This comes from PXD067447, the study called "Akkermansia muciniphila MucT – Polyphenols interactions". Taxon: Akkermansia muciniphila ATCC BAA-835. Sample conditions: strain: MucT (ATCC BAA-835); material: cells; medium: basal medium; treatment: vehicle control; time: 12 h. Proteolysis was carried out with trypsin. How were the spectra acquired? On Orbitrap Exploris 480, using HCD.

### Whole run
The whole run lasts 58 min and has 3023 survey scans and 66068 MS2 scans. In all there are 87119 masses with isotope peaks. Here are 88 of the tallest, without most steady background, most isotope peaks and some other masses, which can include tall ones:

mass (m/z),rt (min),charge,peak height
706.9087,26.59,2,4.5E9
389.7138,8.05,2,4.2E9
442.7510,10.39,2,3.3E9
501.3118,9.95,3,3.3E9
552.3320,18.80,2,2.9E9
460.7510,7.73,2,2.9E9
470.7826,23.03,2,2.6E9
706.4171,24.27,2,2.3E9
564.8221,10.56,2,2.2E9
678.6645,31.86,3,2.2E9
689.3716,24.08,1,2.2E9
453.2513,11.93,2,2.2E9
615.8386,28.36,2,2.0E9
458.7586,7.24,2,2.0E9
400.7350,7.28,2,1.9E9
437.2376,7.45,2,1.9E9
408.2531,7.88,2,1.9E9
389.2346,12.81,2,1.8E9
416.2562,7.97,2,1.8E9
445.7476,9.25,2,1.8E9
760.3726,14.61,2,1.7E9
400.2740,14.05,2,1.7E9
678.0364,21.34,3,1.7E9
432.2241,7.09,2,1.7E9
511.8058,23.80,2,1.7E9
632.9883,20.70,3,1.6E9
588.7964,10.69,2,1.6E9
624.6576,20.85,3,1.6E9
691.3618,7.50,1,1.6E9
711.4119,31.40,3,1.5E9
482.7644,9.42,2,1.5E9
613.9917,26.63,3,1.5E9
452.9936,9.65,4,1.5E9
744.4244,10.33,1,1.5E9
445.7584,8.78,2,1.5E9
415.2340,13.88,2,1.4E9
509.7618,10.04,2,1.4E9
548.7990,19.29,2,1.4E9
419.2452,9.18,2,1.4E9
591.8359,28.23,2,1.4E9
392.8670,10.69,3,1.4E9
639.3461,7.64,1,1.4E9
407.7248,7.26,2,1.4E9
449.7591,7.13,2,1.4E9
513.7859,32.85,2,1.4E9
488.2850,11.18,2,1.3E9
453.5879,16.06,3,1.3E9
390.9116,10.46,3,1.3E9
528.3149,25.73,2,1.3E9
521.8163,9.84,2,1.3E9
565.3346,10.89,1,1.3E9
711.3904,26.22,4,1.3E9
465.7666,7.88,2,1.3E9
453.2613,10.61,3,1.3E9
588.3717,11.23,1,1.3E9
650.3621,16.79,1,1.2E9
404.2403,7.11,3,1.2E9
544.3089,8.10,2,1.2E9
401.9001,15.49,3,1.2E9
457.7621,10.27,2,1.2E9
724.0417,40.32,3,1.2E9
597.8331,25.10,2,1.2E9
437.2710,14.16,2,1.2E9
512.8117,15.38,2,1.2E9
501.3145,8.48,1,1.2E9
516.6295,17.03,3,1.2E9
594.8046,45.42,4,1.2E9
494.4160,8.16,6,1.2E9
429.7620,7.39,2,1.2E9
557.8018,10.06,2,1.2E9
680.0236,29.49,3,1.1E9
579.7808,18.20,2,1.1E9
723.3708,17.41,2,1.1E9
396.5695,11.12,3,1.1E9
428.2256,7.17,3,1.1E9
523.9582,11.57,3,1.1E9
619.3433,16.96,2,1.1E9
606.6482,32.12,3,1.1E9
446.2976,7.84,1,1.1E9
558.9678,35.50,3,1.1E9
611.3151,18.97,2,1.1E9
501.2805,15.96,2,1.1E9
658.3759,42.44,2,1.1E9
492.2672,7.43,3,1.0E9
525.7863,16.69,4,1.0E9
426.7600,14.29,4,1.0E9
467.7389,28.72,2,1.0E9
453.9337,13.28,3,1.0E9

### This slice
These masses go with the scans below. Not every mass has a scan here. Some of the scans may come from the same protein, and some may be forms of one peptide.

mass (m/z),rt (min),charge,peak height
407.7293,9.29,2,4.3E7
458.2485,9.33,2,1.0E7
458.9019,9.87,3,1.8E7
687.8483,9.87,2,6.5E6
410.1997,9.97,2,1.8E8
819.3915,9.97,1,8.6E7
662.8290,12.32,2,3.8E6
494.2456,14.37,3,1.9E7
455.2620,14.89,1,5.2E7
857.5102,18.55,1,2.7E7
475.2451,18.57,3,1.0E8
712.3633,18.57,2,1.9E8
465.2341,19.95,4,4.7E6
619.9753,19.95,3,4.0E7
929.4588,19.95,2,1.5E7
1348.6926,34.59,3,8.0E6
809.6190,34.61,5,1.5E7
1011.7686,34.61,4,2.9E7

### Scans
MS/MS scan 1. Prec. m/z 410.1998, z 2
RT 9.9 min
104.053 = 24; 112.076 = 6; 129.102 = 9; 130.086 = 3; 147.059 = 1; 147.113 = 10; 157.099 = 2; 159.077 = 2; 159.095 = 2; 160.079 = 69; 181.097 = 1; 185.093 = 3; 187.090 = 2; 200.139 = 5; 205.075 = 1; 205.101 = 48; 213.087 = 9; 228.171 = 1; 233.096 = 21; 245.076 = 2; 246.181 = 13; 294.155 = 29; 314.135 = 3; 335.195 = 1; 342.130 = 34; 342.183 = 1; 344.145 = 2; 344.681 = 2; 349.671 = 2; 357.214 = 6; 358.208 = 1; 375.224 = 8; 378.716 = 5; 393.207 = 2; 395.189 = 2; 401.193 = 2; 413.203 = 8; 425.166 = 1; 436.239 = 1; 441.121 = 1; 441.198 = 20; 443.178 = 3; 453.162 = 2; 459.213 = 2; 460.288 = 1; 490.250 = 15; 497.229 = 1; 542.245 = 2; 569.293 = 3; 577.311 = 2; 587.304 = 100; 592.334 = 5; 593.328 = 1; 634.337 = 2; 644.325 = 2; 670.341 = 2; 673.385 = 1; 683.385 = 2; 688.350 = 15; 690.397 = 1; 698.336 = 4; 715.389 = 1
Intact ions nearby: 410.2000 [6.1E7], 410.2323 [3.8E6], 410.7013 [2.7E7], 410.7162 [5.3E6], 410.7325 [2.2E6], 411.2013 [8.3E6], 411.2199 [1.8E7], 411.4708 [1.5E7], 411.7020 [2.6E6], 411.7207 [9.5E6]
Assignments:
y1 +K: 147.113
y2 +V: 246.181
y3 +E: 375.224
y4 +D: 490.250
y5 +P: 587.304
y5^2: 294.155
y6 +T: 688.350
y6^2: 344.681
b2 +MT: 233.096
y1-18: 129.102
y1-17: 130.086
y2-18: 228.171
y3-18: 357.214
y5-18: 569.293
y6-18: 670.341
a2: 205.101
prec-18^2: 401.193
int. PD-28: 185.093
int. PD: 213.087
int. DE: 245.076
int. TPD: 314.135
int. PDE: 342.130
int. DEV: 344.145
int. PDEV: 441.198
int. TPDE: 443.178
imm. M: 104.053
Candidate: MTPDEVK (confidence 95%)
Source protein: Uncharacterized protein (Amuc_1426, B2UKX5)

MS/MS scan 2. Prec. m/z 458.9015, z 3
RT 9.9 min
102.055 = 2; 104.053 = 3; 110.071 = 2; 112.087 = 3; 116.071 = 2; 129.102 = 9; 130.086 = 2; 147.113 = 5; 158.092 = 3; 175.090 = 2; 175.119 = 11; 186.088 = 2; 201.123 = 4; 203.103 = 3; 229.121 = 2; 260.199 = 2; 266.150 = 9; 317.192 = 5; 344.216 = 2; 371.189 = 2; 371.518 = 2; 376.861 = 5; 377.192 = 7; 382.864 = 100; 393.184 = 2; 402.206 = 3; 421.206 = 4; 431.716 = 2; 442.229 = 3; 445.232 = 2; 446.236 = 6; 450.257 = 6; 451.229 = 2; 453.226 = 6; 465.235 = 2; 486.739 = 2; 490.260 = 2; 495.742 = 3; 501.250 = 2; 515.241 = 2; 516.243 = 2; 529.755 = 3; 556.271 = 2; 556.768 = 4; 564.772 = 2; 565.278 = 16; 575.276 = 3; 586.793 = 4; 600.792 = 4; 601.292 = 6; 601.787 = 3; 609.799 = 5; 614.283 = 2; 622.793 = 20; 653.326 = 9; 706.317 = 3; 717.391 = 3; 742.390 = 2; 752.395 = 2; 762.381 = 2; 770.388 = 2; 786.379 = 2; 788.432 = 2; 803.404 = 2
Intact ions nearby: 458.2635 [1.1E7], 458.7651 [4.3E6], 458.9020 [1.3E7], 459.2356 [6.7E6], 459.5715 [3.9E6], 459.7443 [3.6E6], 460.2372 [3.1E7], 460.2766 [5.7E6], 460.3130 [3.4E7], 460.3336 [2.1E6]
Assignments:
y1 +R: 175.119
y3 +AA: 317.192
y4 +E: 446.236
y5 +E: 575.276
y6 +M: 706.317
y7^2 +R: 431.716
y9^3 +QR: 382.864
y10^3 +D: 421.206
b2 +LD: 229.121
b7^2: 465.235
b8^2 +E: 529.755
b9^2 +A: 565.278
b10^2 +A: 600.792
y1-17: 158.092
y8-17^2: 501.250
y10-17^2: 622.793
b9-18^2: 556.271
b9-17^2: 556.768
a2: 201.123
prec-17^3: 453.226
imm. E: 102.055
imm. M: 104.053
imm. R-17: 112.087
Candidate: LDQRRMEEAAR (confidence 99%)
Source protein: Uncharacterized protein (Amuc_1426, B2UKX5)

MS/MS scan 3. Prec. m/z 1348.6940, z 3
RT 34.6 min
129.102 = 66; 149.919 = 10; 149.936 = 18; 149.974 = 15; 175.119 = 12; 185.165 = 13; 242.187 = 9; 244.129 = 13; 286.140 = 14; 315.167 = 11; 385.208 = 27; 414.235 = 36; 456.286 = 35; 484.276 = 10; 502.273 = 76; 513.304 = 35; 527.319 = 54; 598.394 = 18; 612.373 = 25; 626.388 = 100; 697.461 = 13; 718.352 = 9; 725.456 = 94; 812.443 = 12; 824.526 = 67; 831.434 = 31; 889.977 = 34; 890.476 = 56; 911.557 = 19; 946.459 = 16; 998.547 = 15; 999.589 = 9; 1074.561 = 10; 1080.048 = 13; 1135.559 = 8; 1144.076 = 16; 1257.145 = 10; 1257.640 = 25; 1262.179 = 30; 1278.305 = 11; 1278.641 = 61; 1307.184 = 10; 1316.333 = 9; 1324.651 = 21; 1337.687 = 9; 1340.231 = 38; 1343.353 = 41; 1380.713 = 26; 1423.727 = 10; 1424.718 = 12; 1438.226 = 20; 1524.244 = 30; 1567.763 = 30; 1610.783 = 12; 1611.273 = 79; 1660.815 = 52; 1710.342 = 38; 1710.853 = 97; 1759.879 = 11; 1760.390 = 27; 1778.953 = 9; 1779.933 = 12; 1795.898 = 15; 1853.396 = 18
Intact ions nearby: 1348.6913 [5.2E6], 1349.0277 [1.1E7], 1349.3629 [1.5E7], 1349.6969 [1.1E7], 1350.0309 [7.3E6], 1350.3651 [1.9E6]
Assignments:
y1 +R: 175.119
y4 +AQQ: 502.273
y6 +TD: 718.352
y7 +L: 831.434
y8 +D: 946.459
y9 +K: 1074.561
y11 +SY: 1324.651
y12 +V: 1423.727
y16: 1778.953
y16^2: 889.977
y22^2: 1257.145
y29^2: 1610.783
b4: 456.286
b5 +A: 527.319
b6 +V: 626.388
b7 +V: 725.456
b8 +V: 824.526
b9 +S: 911.557
a2: 185.165
a6: 598.394
a7: 697.461
int. DAV: 286.140
int. KDA: 315.167
int. DAVV: 385.208
int. KDAV: 414.235
y16^2 13C: 890.476
y22^2 13C: 1257.640
y12 13C: 1424.718
Candidate: VLKDAVVVSSGDDFVNIQYTDGVAKVSYKDLTDAQQR (confidence 90%)
Source protein: Uncharacterized protein (Amuc_1426, B2UKX5)

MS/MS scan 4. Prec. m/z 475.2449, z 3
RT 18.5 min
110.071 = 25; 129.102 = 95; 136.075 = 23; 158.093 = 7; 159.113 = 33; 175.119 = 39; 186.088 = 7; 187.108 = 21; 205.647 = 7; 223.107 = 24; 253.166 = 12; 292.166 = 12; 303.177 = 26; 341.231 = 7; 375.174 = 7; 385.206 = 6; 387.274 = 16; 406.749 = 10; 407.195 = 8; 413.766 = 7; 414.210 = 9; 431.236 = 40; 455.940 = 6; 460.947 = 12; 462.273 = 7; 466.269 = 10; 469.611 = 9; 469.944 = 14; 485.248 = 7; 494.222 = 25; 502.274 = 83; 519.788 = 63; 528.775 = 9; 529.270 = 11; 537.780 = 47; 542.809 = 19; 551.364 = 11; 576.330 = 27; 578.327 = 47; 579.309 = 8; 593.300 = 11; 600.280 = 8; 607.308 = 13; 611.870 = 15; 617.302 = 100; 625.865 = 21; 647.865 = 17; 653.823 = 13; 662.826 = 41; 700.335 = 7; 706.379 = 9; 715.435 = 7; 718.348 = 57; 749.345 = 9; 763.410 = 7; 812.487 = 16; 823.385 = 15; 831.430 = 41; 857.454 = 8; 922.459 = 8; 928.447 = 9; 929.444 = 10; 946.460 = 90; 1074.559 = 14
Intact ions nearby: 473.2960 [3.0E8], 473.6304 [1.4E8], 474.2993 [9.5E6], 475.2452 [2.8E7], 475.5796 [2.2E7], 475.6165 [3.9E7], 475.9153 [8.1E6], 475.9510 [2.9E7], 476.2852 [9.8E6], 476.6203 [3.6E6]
Relative to scan 3, the neutral mass is about 2620.35 Da lighter. Shared peaks include that scan's y1, y4, y6, y7, y8 and y9.
Assignments:
y1 +R: 175.119
y2 +Q: 303.177
y3 +Q: 431.236
y4 +A: 502.274
y5 +D: 617.302
y6 +T: 718.348
y7 +L: 831.430
y8 +D: 946.460
y9 +K: 1074.559
y9^2: 537.780
y11^2 +SY: 662.826
b2 +VS: 187.108
b5 +YKD: 593.300
b6 +L: 706.379
b8 +TD: 922.459
y1-17: 158.093
y3-17: 414.210
y4-17: 485.248
y5-17: 600.280
y6-18: 700.335
y8-18: 928.447
y8-17: 929.444
y9-18^2: 528.775
y9-17^2: 529.270
y11-18^2: 653.823
a2: 159.113
int. YK: 292.166
int. YKD: 407.195
int. SYKD: 494.222
imm. Y: 136.075
Candidate: VSYKDLTDAQQR (confidence 99%)
Source protein: Uncharacterized protein (Amuc_1426, B2UKX5)

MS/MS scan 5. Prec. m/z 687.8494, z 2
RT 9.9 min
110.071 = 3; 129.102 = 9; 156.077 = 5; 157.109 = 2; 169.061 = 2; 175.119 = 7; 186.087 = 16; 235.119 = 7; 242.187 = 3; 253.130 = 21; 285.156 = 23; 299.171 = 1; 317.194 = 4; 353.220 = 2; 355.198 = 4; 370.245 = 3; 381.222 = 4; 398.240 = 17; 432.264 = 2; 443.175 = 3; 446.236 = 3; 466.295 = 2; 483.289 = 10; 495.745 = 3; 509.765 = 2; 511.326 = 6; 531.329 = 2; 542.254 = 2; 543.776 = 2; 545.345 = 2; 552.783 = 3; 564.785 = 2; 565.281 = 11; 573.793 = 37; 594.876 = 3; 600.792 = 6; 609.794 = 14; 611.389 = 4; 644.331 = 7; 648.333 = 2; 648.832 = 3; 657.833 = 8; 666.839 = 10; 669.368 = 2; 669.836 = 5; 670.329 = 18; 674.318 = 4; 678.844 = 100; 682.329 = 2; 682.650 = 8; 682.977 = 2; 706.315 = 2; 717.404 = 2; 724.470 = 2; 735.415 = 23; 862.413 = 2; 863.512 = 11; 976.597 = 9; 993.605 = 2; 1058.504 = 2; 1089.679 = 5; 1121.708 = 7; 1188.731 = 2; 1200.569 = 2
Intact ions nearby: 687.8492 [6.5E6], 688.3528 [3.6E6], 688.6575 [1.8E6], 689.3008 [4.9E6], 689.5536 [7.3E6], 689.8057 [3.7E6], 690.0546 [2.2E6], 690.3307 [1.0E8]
Same neutral mass as scan 2, in a different charge state and at about the same time. The peaks in common include that scan's b9^2, b10^2, y1, y3, y4 and y6.
Assignments:
y1 +R: 175.119
y3 +AA: 317.194
y4 +E: 446.236
y6 +ME: 706.315
y7 +R: 862.413
y8^2 +R: 509.765
y9^2 +Q: 573.793
b8: 1058.504
b9^2 +A: 565.281
b10 +A: 1200.569
b10^2: 600.792
y1-18: 157.109
y9-18^2: 564.785
prec-18^2: 678.844
Candidate: LDQRRMEEAAR (confidence 99%)
Source protein: Uncharacterized protein (Amuc_1426, B2UKX5)

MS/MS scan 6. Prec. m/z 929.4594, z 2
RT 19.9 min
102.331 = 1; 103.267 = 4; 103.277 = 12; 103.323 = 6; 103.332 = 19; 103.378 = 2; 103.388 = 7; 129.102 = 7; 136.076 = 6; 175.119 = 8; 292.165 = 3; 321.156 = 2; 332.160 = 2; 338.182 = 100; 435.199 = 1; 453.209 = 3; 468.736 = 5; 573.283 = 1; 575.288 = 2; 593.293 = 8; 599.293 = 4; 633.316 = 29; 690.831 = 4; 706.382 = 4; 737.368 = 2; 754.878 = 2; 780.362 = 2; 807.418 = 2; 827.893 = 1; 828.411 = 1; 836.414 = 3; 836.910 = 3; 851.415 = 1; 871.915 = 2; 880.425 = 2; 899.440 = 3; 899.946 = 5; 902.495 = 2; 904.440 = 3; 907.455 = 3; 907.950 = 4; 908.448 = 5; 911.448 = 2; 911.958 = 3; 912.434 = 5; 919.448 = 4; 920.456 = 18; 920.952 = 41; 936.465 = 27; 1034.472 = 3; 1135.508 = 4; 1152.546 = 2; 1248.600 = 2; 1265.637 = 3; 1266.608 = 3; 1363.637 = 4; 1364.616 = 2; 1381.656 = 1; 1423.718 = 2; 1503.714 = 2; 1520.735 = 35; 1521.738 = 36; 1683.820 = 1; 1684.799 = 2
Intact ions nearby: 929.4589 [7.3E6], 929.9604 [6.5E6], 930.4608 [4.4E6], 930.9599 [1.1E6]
Relative to scan 4, the neutral mass is about 434.19 Da heavier. Recurring here: that scan's b5, b6 and y1. Shifted by that mass, divided by the ion's charge: that scan's y2 to 737.368 (y5 here), y4 to 936.465 (y7 here), y6 to 1152.546 (y9 here), y7 to 1265.637 (y10 here), y9^2 to 754.878 (y12^2 here).
Assignments:
y1 +R: 175.119
y2 +Y: 338.182
y3 +D: 453.209
y5 +QR: 737.368
y7 +AQ: 936.465
y7^2: 468.736
y9 +TD: 1152.546
y10 +L: 1265.637
y10^2: 633.316
y11^2 +D: 690.831
y12^2 +K: 754.878
y13^2 +Y: 836.414
b5: 593.293
b6 +L: 706.382
b7 +T: 807.418
b13: 1520.735
y2-17: 321.156
y3-18: 435.199
y7-17: 919.448
y8-17: 1034.472
y9-17: 1135.508
y10-17: 1248.600
y11-17: 1363.637
y13-17^2: 827.893
b3-18: 332.160
b5-18: 575.288
b8-18: 904.440
b13-17: 1503.714
prec-18^2: 920.456
prec-17^2: 920.952
int. YK: 292.165
imm. Y: 136.076
y13^2 13C: 836.910
b13 13C: 1521.738
Candidate: VSYKDLTDAQQRDYR (confidence 99%)
Source protein: Uncharacterized protein (Amuc_1426, B2UKX5)

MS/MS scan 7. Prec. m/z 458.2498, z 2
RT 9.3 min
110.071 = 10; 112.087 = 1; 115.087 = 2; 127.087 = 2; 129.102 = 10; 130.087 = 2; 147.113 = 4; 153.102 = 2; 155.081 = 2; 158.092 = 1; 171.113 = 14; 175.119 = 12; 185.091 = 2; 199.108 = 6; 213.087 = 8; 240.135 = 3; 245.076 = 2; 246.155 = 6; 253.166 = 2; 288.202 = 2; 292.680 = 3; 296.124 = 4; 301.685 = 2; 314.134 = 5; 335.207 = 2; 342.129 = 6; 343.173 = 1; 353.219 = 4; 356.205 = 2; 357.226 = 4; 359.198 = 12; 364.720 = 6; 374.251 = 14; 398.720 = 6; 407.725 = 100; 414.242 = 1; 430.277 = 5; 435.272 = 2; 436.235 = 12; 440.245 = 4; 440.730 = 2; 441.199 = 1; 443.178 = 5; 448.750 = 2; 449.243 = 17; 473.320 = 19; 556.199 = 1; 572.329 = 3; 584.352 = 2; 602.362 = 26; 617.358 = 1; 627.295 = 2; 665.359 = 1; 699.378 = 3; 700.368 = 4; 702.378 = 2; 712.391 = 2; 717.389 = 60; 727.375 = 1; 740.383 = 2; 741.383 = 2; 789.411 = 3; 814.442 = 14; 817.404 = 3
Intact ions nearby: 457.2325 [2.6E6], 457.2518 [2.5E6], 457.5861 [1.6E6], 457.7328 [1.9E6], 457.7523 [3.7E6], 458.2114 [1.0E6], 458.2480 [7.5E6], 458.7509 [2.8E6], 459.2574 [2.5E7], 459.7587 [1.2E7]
Assignments:
y1 +R: 175.119
y2 +A: 246.155
y3 +K: 374.251
y4 +V: 473.320
y5 +E: 602.362
y5^2: 301.685
y6 +D: 717.389
y6^2: 359.198
y7 +P: 814.442
y7^2: 407.725
b2 +TP: 199.108
b3 +D: 314.134
b4 +E: 443.178
b7 +VKA: 741.383
y1-17: 158.092
y3-17: 357.226
y5-18: 584.352
y5-18^2: 292.680
y6-18: 699.378
y6-17: 700.368
y7-18^2: 398.720
b3-18: 296.124
a2: 171.113
prec-18^2: 449.243
int. PD-28: 185.091
int. PD: 213.087
int. DE: 245.076
int. PDE: 342.129
int. PDEV: 441.199
imm. R-17: 112.087
Candidate: TPDEVKAR (confidence 99%)
Source protein: Uncharacterized protein (Amuc_1426, B2UKX5)

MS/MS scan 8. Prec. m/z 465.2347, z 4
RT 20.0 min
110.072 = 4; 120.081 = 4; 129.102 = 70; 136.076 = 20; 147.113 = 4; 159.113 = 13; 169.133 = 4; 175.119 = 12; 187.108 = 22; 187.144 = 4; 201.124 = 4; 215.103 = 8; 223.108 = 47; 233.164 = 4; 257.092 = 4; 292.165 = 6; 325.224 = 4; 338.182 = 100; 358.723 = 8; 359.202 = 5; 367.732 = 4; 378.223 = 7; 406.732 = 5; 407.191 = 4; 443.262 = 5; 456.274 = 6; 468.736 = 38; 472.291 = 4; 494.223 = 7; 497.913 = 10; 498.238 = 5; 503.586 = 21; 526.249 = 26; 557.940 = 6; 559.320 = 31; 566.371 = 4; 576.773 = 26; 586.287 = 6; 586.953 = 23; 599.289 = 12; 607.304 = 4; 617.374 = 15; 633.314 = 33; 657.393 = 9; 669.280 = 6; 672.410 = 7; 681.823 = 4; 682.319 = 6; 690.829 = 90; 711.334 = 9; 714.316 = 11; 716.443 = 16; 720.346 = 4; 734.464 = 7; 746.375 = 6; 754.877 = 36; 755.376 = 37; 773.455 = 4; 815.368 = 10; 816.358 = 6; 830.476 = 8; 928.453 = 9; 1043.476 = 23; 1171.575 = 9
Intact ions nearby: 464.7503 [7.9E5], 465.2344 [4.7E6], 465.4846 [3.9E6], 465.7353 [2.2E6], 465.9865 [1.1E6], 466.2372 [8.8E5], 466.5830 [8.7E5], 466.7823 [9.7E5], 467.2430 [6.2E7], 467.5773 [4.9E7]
The same neutral mass as scan 6, in a different charge state and at about the same time. Shared peaks include that scan's y1, y2, y7^2, y10^2, y11^2 and y12^2.
Assignments:
y1 +R: 175.119
y2 +Y: 338.182
y7^2: 468.736
y8^2 +D: 526.249
y9^2 +T: 576.773
y10^2 +L: 633.314
y11^2 +D: 690.829
y12^2 +K: 754.877
y12^3: 503.586
y13^3 +Y: 557.940
y14^3 +S: 586.953
b2 +VS: 187.108
y5-17: 720.346
y11-18^2: 681.823
y11-17^2: 682.319
a2: 159.113
int. YK: 292.165
int. YKD: 407.191
int. SYKD: 494.223
imm. Y: 136.076
y12^2 13C: 755.376
Candidate: VSYKDLTDAQQRDYR (confidence 99%)
Source protein: Uncharacterized protein (Amuc_1426, B2UKX5)
Probable co-eluting peptide: VGTISLSPR [z=2] - y3 359.202, y4 472.291, y5 559.320, y7 773.455, y8 830.476

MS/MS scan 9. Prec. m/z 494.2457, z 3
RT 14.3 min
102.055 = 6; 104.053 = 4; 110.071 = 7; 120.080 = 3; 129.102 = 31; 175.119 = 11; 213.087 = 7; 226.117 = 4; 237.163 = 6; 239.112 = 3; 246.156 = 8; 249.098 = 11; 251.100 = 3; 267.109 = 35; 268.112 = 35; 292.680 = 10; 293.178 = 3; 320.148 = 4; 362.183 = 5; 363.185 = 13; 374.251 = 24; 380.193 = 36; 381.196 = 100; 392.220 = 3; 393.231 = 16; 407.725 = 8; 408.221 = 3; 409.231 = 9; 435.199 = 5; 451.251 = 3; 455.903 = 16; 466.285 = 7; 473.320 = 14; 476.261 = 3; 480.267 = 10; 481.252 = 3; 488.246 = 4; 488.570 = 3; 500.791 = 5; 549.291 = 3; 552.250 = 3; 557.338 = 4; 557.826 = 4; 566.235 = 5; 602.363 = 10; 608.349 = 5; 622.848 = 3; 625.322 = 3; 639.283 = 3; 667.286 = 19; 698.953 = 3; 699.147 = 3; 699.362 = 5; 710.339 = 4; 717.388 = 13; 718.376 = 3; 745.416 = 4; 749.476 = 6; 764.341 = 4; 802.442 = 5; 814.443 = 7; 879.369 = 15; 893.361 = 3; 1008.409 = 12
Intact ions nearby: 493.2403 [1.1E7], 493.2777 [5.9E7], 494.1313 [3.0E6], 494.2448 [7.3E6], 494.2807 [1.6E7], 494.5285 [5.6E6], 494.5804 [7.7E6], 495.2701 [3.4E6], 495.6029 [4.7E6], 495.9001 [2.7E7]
Against scan 7, the neutral mass is about 565.23 Da heavier. The peaks in common include that scan's y1, y2, y3, y4, y5, y6, y7 and y7^2. Shifted by that mass: scan 7's b2 to 764.341 (b6 here), b3 to 879.369 (b7 here), b4 to 1008.409 (b8 here).
Assignments:
y1 +R: 175.119
y2 +A: 246.156
y3 +K: 374.251
y4 +V: 473.320
y4^2: 237.163
y5 +E: 602.363
y6 +D: 717.388
y7 +P: 814.443
y7^2: 407.725
y11^3: 455.903
b3 +DYR: 435.199
b4 +M: 566.235
b5 +T: 667.286
b6 +P: 764.341
b7 +D: 879.369
b8 +E: 1008.409
y5-18^2: 292.680
a2: 251.100
prec-18^3: 488.246
prec-17^3: 488.570
imm. E: 102.055
imm. M: 104.053
Candidate: DYRMTPDEVKAR (confidence 99%)
Source protein: Uncharacterized protein (Amuc_1426, B2UKX5)

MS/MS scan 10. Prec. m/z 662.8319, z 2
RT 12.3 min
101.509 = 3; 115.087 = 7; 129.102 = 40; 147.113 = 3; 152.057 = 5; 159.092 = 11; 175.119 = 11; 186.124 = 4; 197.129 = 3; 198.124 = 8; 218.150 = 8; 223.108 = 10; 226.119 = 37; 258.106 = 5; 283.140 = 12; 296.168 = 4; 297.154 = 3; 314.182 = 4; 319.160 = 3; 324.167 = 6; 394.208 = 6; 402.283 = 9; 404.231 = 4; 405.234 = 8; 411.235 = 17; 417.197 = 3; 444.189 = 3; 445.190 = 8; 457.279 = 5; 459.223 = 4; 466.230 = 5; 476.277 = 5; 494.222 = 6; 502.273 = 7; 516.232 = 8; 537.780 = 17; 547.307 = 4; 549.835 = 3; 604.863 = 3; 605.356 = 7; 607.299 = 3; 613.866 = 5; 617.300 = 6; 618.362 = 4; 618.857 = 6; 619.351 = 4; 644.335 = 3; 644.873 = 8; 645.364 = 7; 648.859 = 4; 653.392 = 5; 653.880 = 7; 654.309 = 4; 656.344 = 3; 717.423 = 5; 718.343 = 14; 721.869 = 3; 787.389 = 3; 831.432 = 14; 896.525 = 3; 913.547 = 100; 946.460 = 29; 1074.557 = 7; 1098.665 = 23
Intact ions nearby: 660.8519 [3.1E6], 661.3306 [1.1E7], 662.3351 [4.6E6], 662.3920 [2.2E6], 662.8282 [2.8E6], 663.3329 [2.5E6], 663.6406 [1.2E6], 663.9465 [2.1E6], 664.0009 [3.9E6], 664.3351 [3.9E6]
Relative to scan 4, the neutral mass is about 99.06 Da lighter. Shared peaks include scan 4's y1, y4, y5, y6, y7, y8, y9 and y9^2.
Assignments:
y1 +R: 175.119
y4 +AQQ: 502.273
y5 +D: 617.300
y6 +T: 718.343
y7 +L: 831.432
y8 +D: 946.460
y9 +K: 1074.557
y9^2: 537.780
b4: 494.222
a2: 223.108
a4: 466.230
prec-17^2: 654.309
int. DLTD: 445.190
Candidate: SYKDLTDAQQR (confidence 99%)
Source protein: Uncharacterized protein (Amuc_1426, B2UKX5)

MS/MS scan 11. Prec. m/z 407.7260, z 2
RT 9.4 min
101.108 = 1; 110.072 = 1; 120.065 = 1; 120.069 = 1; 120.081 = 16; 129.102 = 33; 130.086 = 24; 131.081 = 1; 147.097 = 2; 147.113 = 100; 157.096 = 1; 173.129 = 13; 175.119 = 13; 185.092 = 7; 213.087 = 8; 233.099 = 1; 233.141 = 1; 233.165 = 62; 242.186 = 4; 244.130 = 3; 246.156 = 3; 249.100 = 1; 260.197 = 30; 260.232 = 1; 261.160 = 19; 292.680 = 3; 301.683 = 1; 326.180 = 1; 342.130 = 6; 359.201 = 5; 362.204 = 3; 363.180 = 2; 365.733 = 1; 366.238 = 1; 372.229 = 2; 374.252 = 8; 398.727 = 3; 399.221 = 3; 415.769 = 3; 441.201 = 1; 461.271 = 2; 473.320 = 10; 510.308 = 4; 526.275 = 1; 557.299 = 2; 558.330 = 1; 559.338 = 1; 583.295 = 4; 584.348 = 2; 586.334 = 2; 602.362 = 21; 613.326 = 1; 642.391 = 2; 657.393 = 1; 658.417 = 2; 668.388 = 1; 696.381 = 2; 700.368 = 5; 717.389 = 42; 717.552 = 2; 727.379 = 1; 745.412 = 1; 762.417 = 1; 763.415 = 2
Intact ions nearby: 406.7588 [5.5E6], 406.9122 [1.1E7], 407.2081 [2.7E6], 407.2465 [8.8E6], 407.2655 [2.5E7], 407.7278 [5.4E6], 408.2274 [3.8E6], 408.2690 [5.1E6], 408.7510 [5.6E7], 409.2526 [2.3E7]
Compared with scan 7, this peptide measures about 101.05 Da lighter. Shared peaks include scan 7's y1, y2, y3, y4, y5, y5^2, y6 and y6^2. Shifted by that mass: scan 7's b3 to 213.087 (b2 here), b4 to 342.130 (b3 here).
Assignments:
y1 +R: 175.119
y2 +A: 246.156
y3 +K: 374.252
y4 +V: 473.320
y5 +E: 602.362
y5^2: 301.683
y6 +D: 717.389
y6^2: 359.201
b2 +PD: 213.087
b3 +E: 342.130
b4 +V: 441.201
y5-18: 584.348
y5-18^2: 292.680
y6-17: 700.368
a2: 185.092
imm. K: 101.108
Candidate: PDEVKAR (confidence 99%)
Source protein: Uncharacterized protein (Amuc_1426, B2UKX5)

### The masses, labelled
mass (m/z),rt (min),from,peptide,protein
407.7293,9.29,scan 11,PDEVKAR,Uncharacterized protein (B2UKX5)
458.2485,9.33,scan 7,TPDEVKAR,Uncharacterized protein (B2UKX5)
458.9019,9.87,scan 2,LDQRRMEEAAR,Uncharacterized protein (B2UKX5)
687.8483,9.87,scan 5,LDQRRMEEAAR,Uncharacterized protein (B2UKX5)
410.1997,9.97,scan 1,MTPDEVK,Uncharacterized protein (B2UKX5)
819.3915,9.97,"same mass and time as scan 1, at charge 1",MTPDEVK,Uncharacterized protein (B2UKX5)
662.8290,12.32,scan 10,SYKDLTDAQQR,Uncharacterized protein (B2UKX5)
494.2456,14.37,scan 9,DYRMTPDEVKAR,Uncharacterized protein (B2UKX5)
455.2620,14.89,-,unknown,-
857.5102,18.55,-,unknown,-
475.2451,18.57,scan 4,VSYKDLTDAQQR,Uncharacterized protein (B2UKX5)
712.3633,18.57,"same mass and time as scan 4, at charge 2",VSYKDLTDAQQR,Uncharacterized protein (B2UKX5)
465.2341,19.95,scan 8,VSYKDLTDAQQRDYR,Uncharacterized protein (B2UKX5)
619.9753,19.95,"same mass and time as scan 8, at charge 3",VSYKDLTDAQQRDYR,Uncharacterized protein (B2UKX5)
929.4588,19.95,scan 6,VSYKDLTDAQQRDYR,Uncharacterized protein (B2UKX5)
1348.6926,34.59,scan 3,VLKDAVVVSSGDDFVNIQYTDGVAKVSYKDLTDAQQR,Uncharacterized protein (B2UKX5)
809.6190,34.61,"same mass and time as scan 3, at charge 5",VLKDAVVVSSGDDFVNIQYTDGVAKVSYKDLTDAQQR,Uncharacterized protein (B2UKX5)
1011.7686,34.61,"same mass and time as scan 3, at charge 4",VLKDAVVVSSGDDFVNIQYTDGVAKVSYKDLTDAQQR,Uncharacterized protein (B2UKX5)

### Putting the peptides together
- Scans 1, 2, 3, 4, 5, 6, 7, 8, 9, 10 and 11: 9 peptides of Uncharacterized protein (Amuc_1426, B2UKX5). These scans cover residues 29-88 of its 277 residues.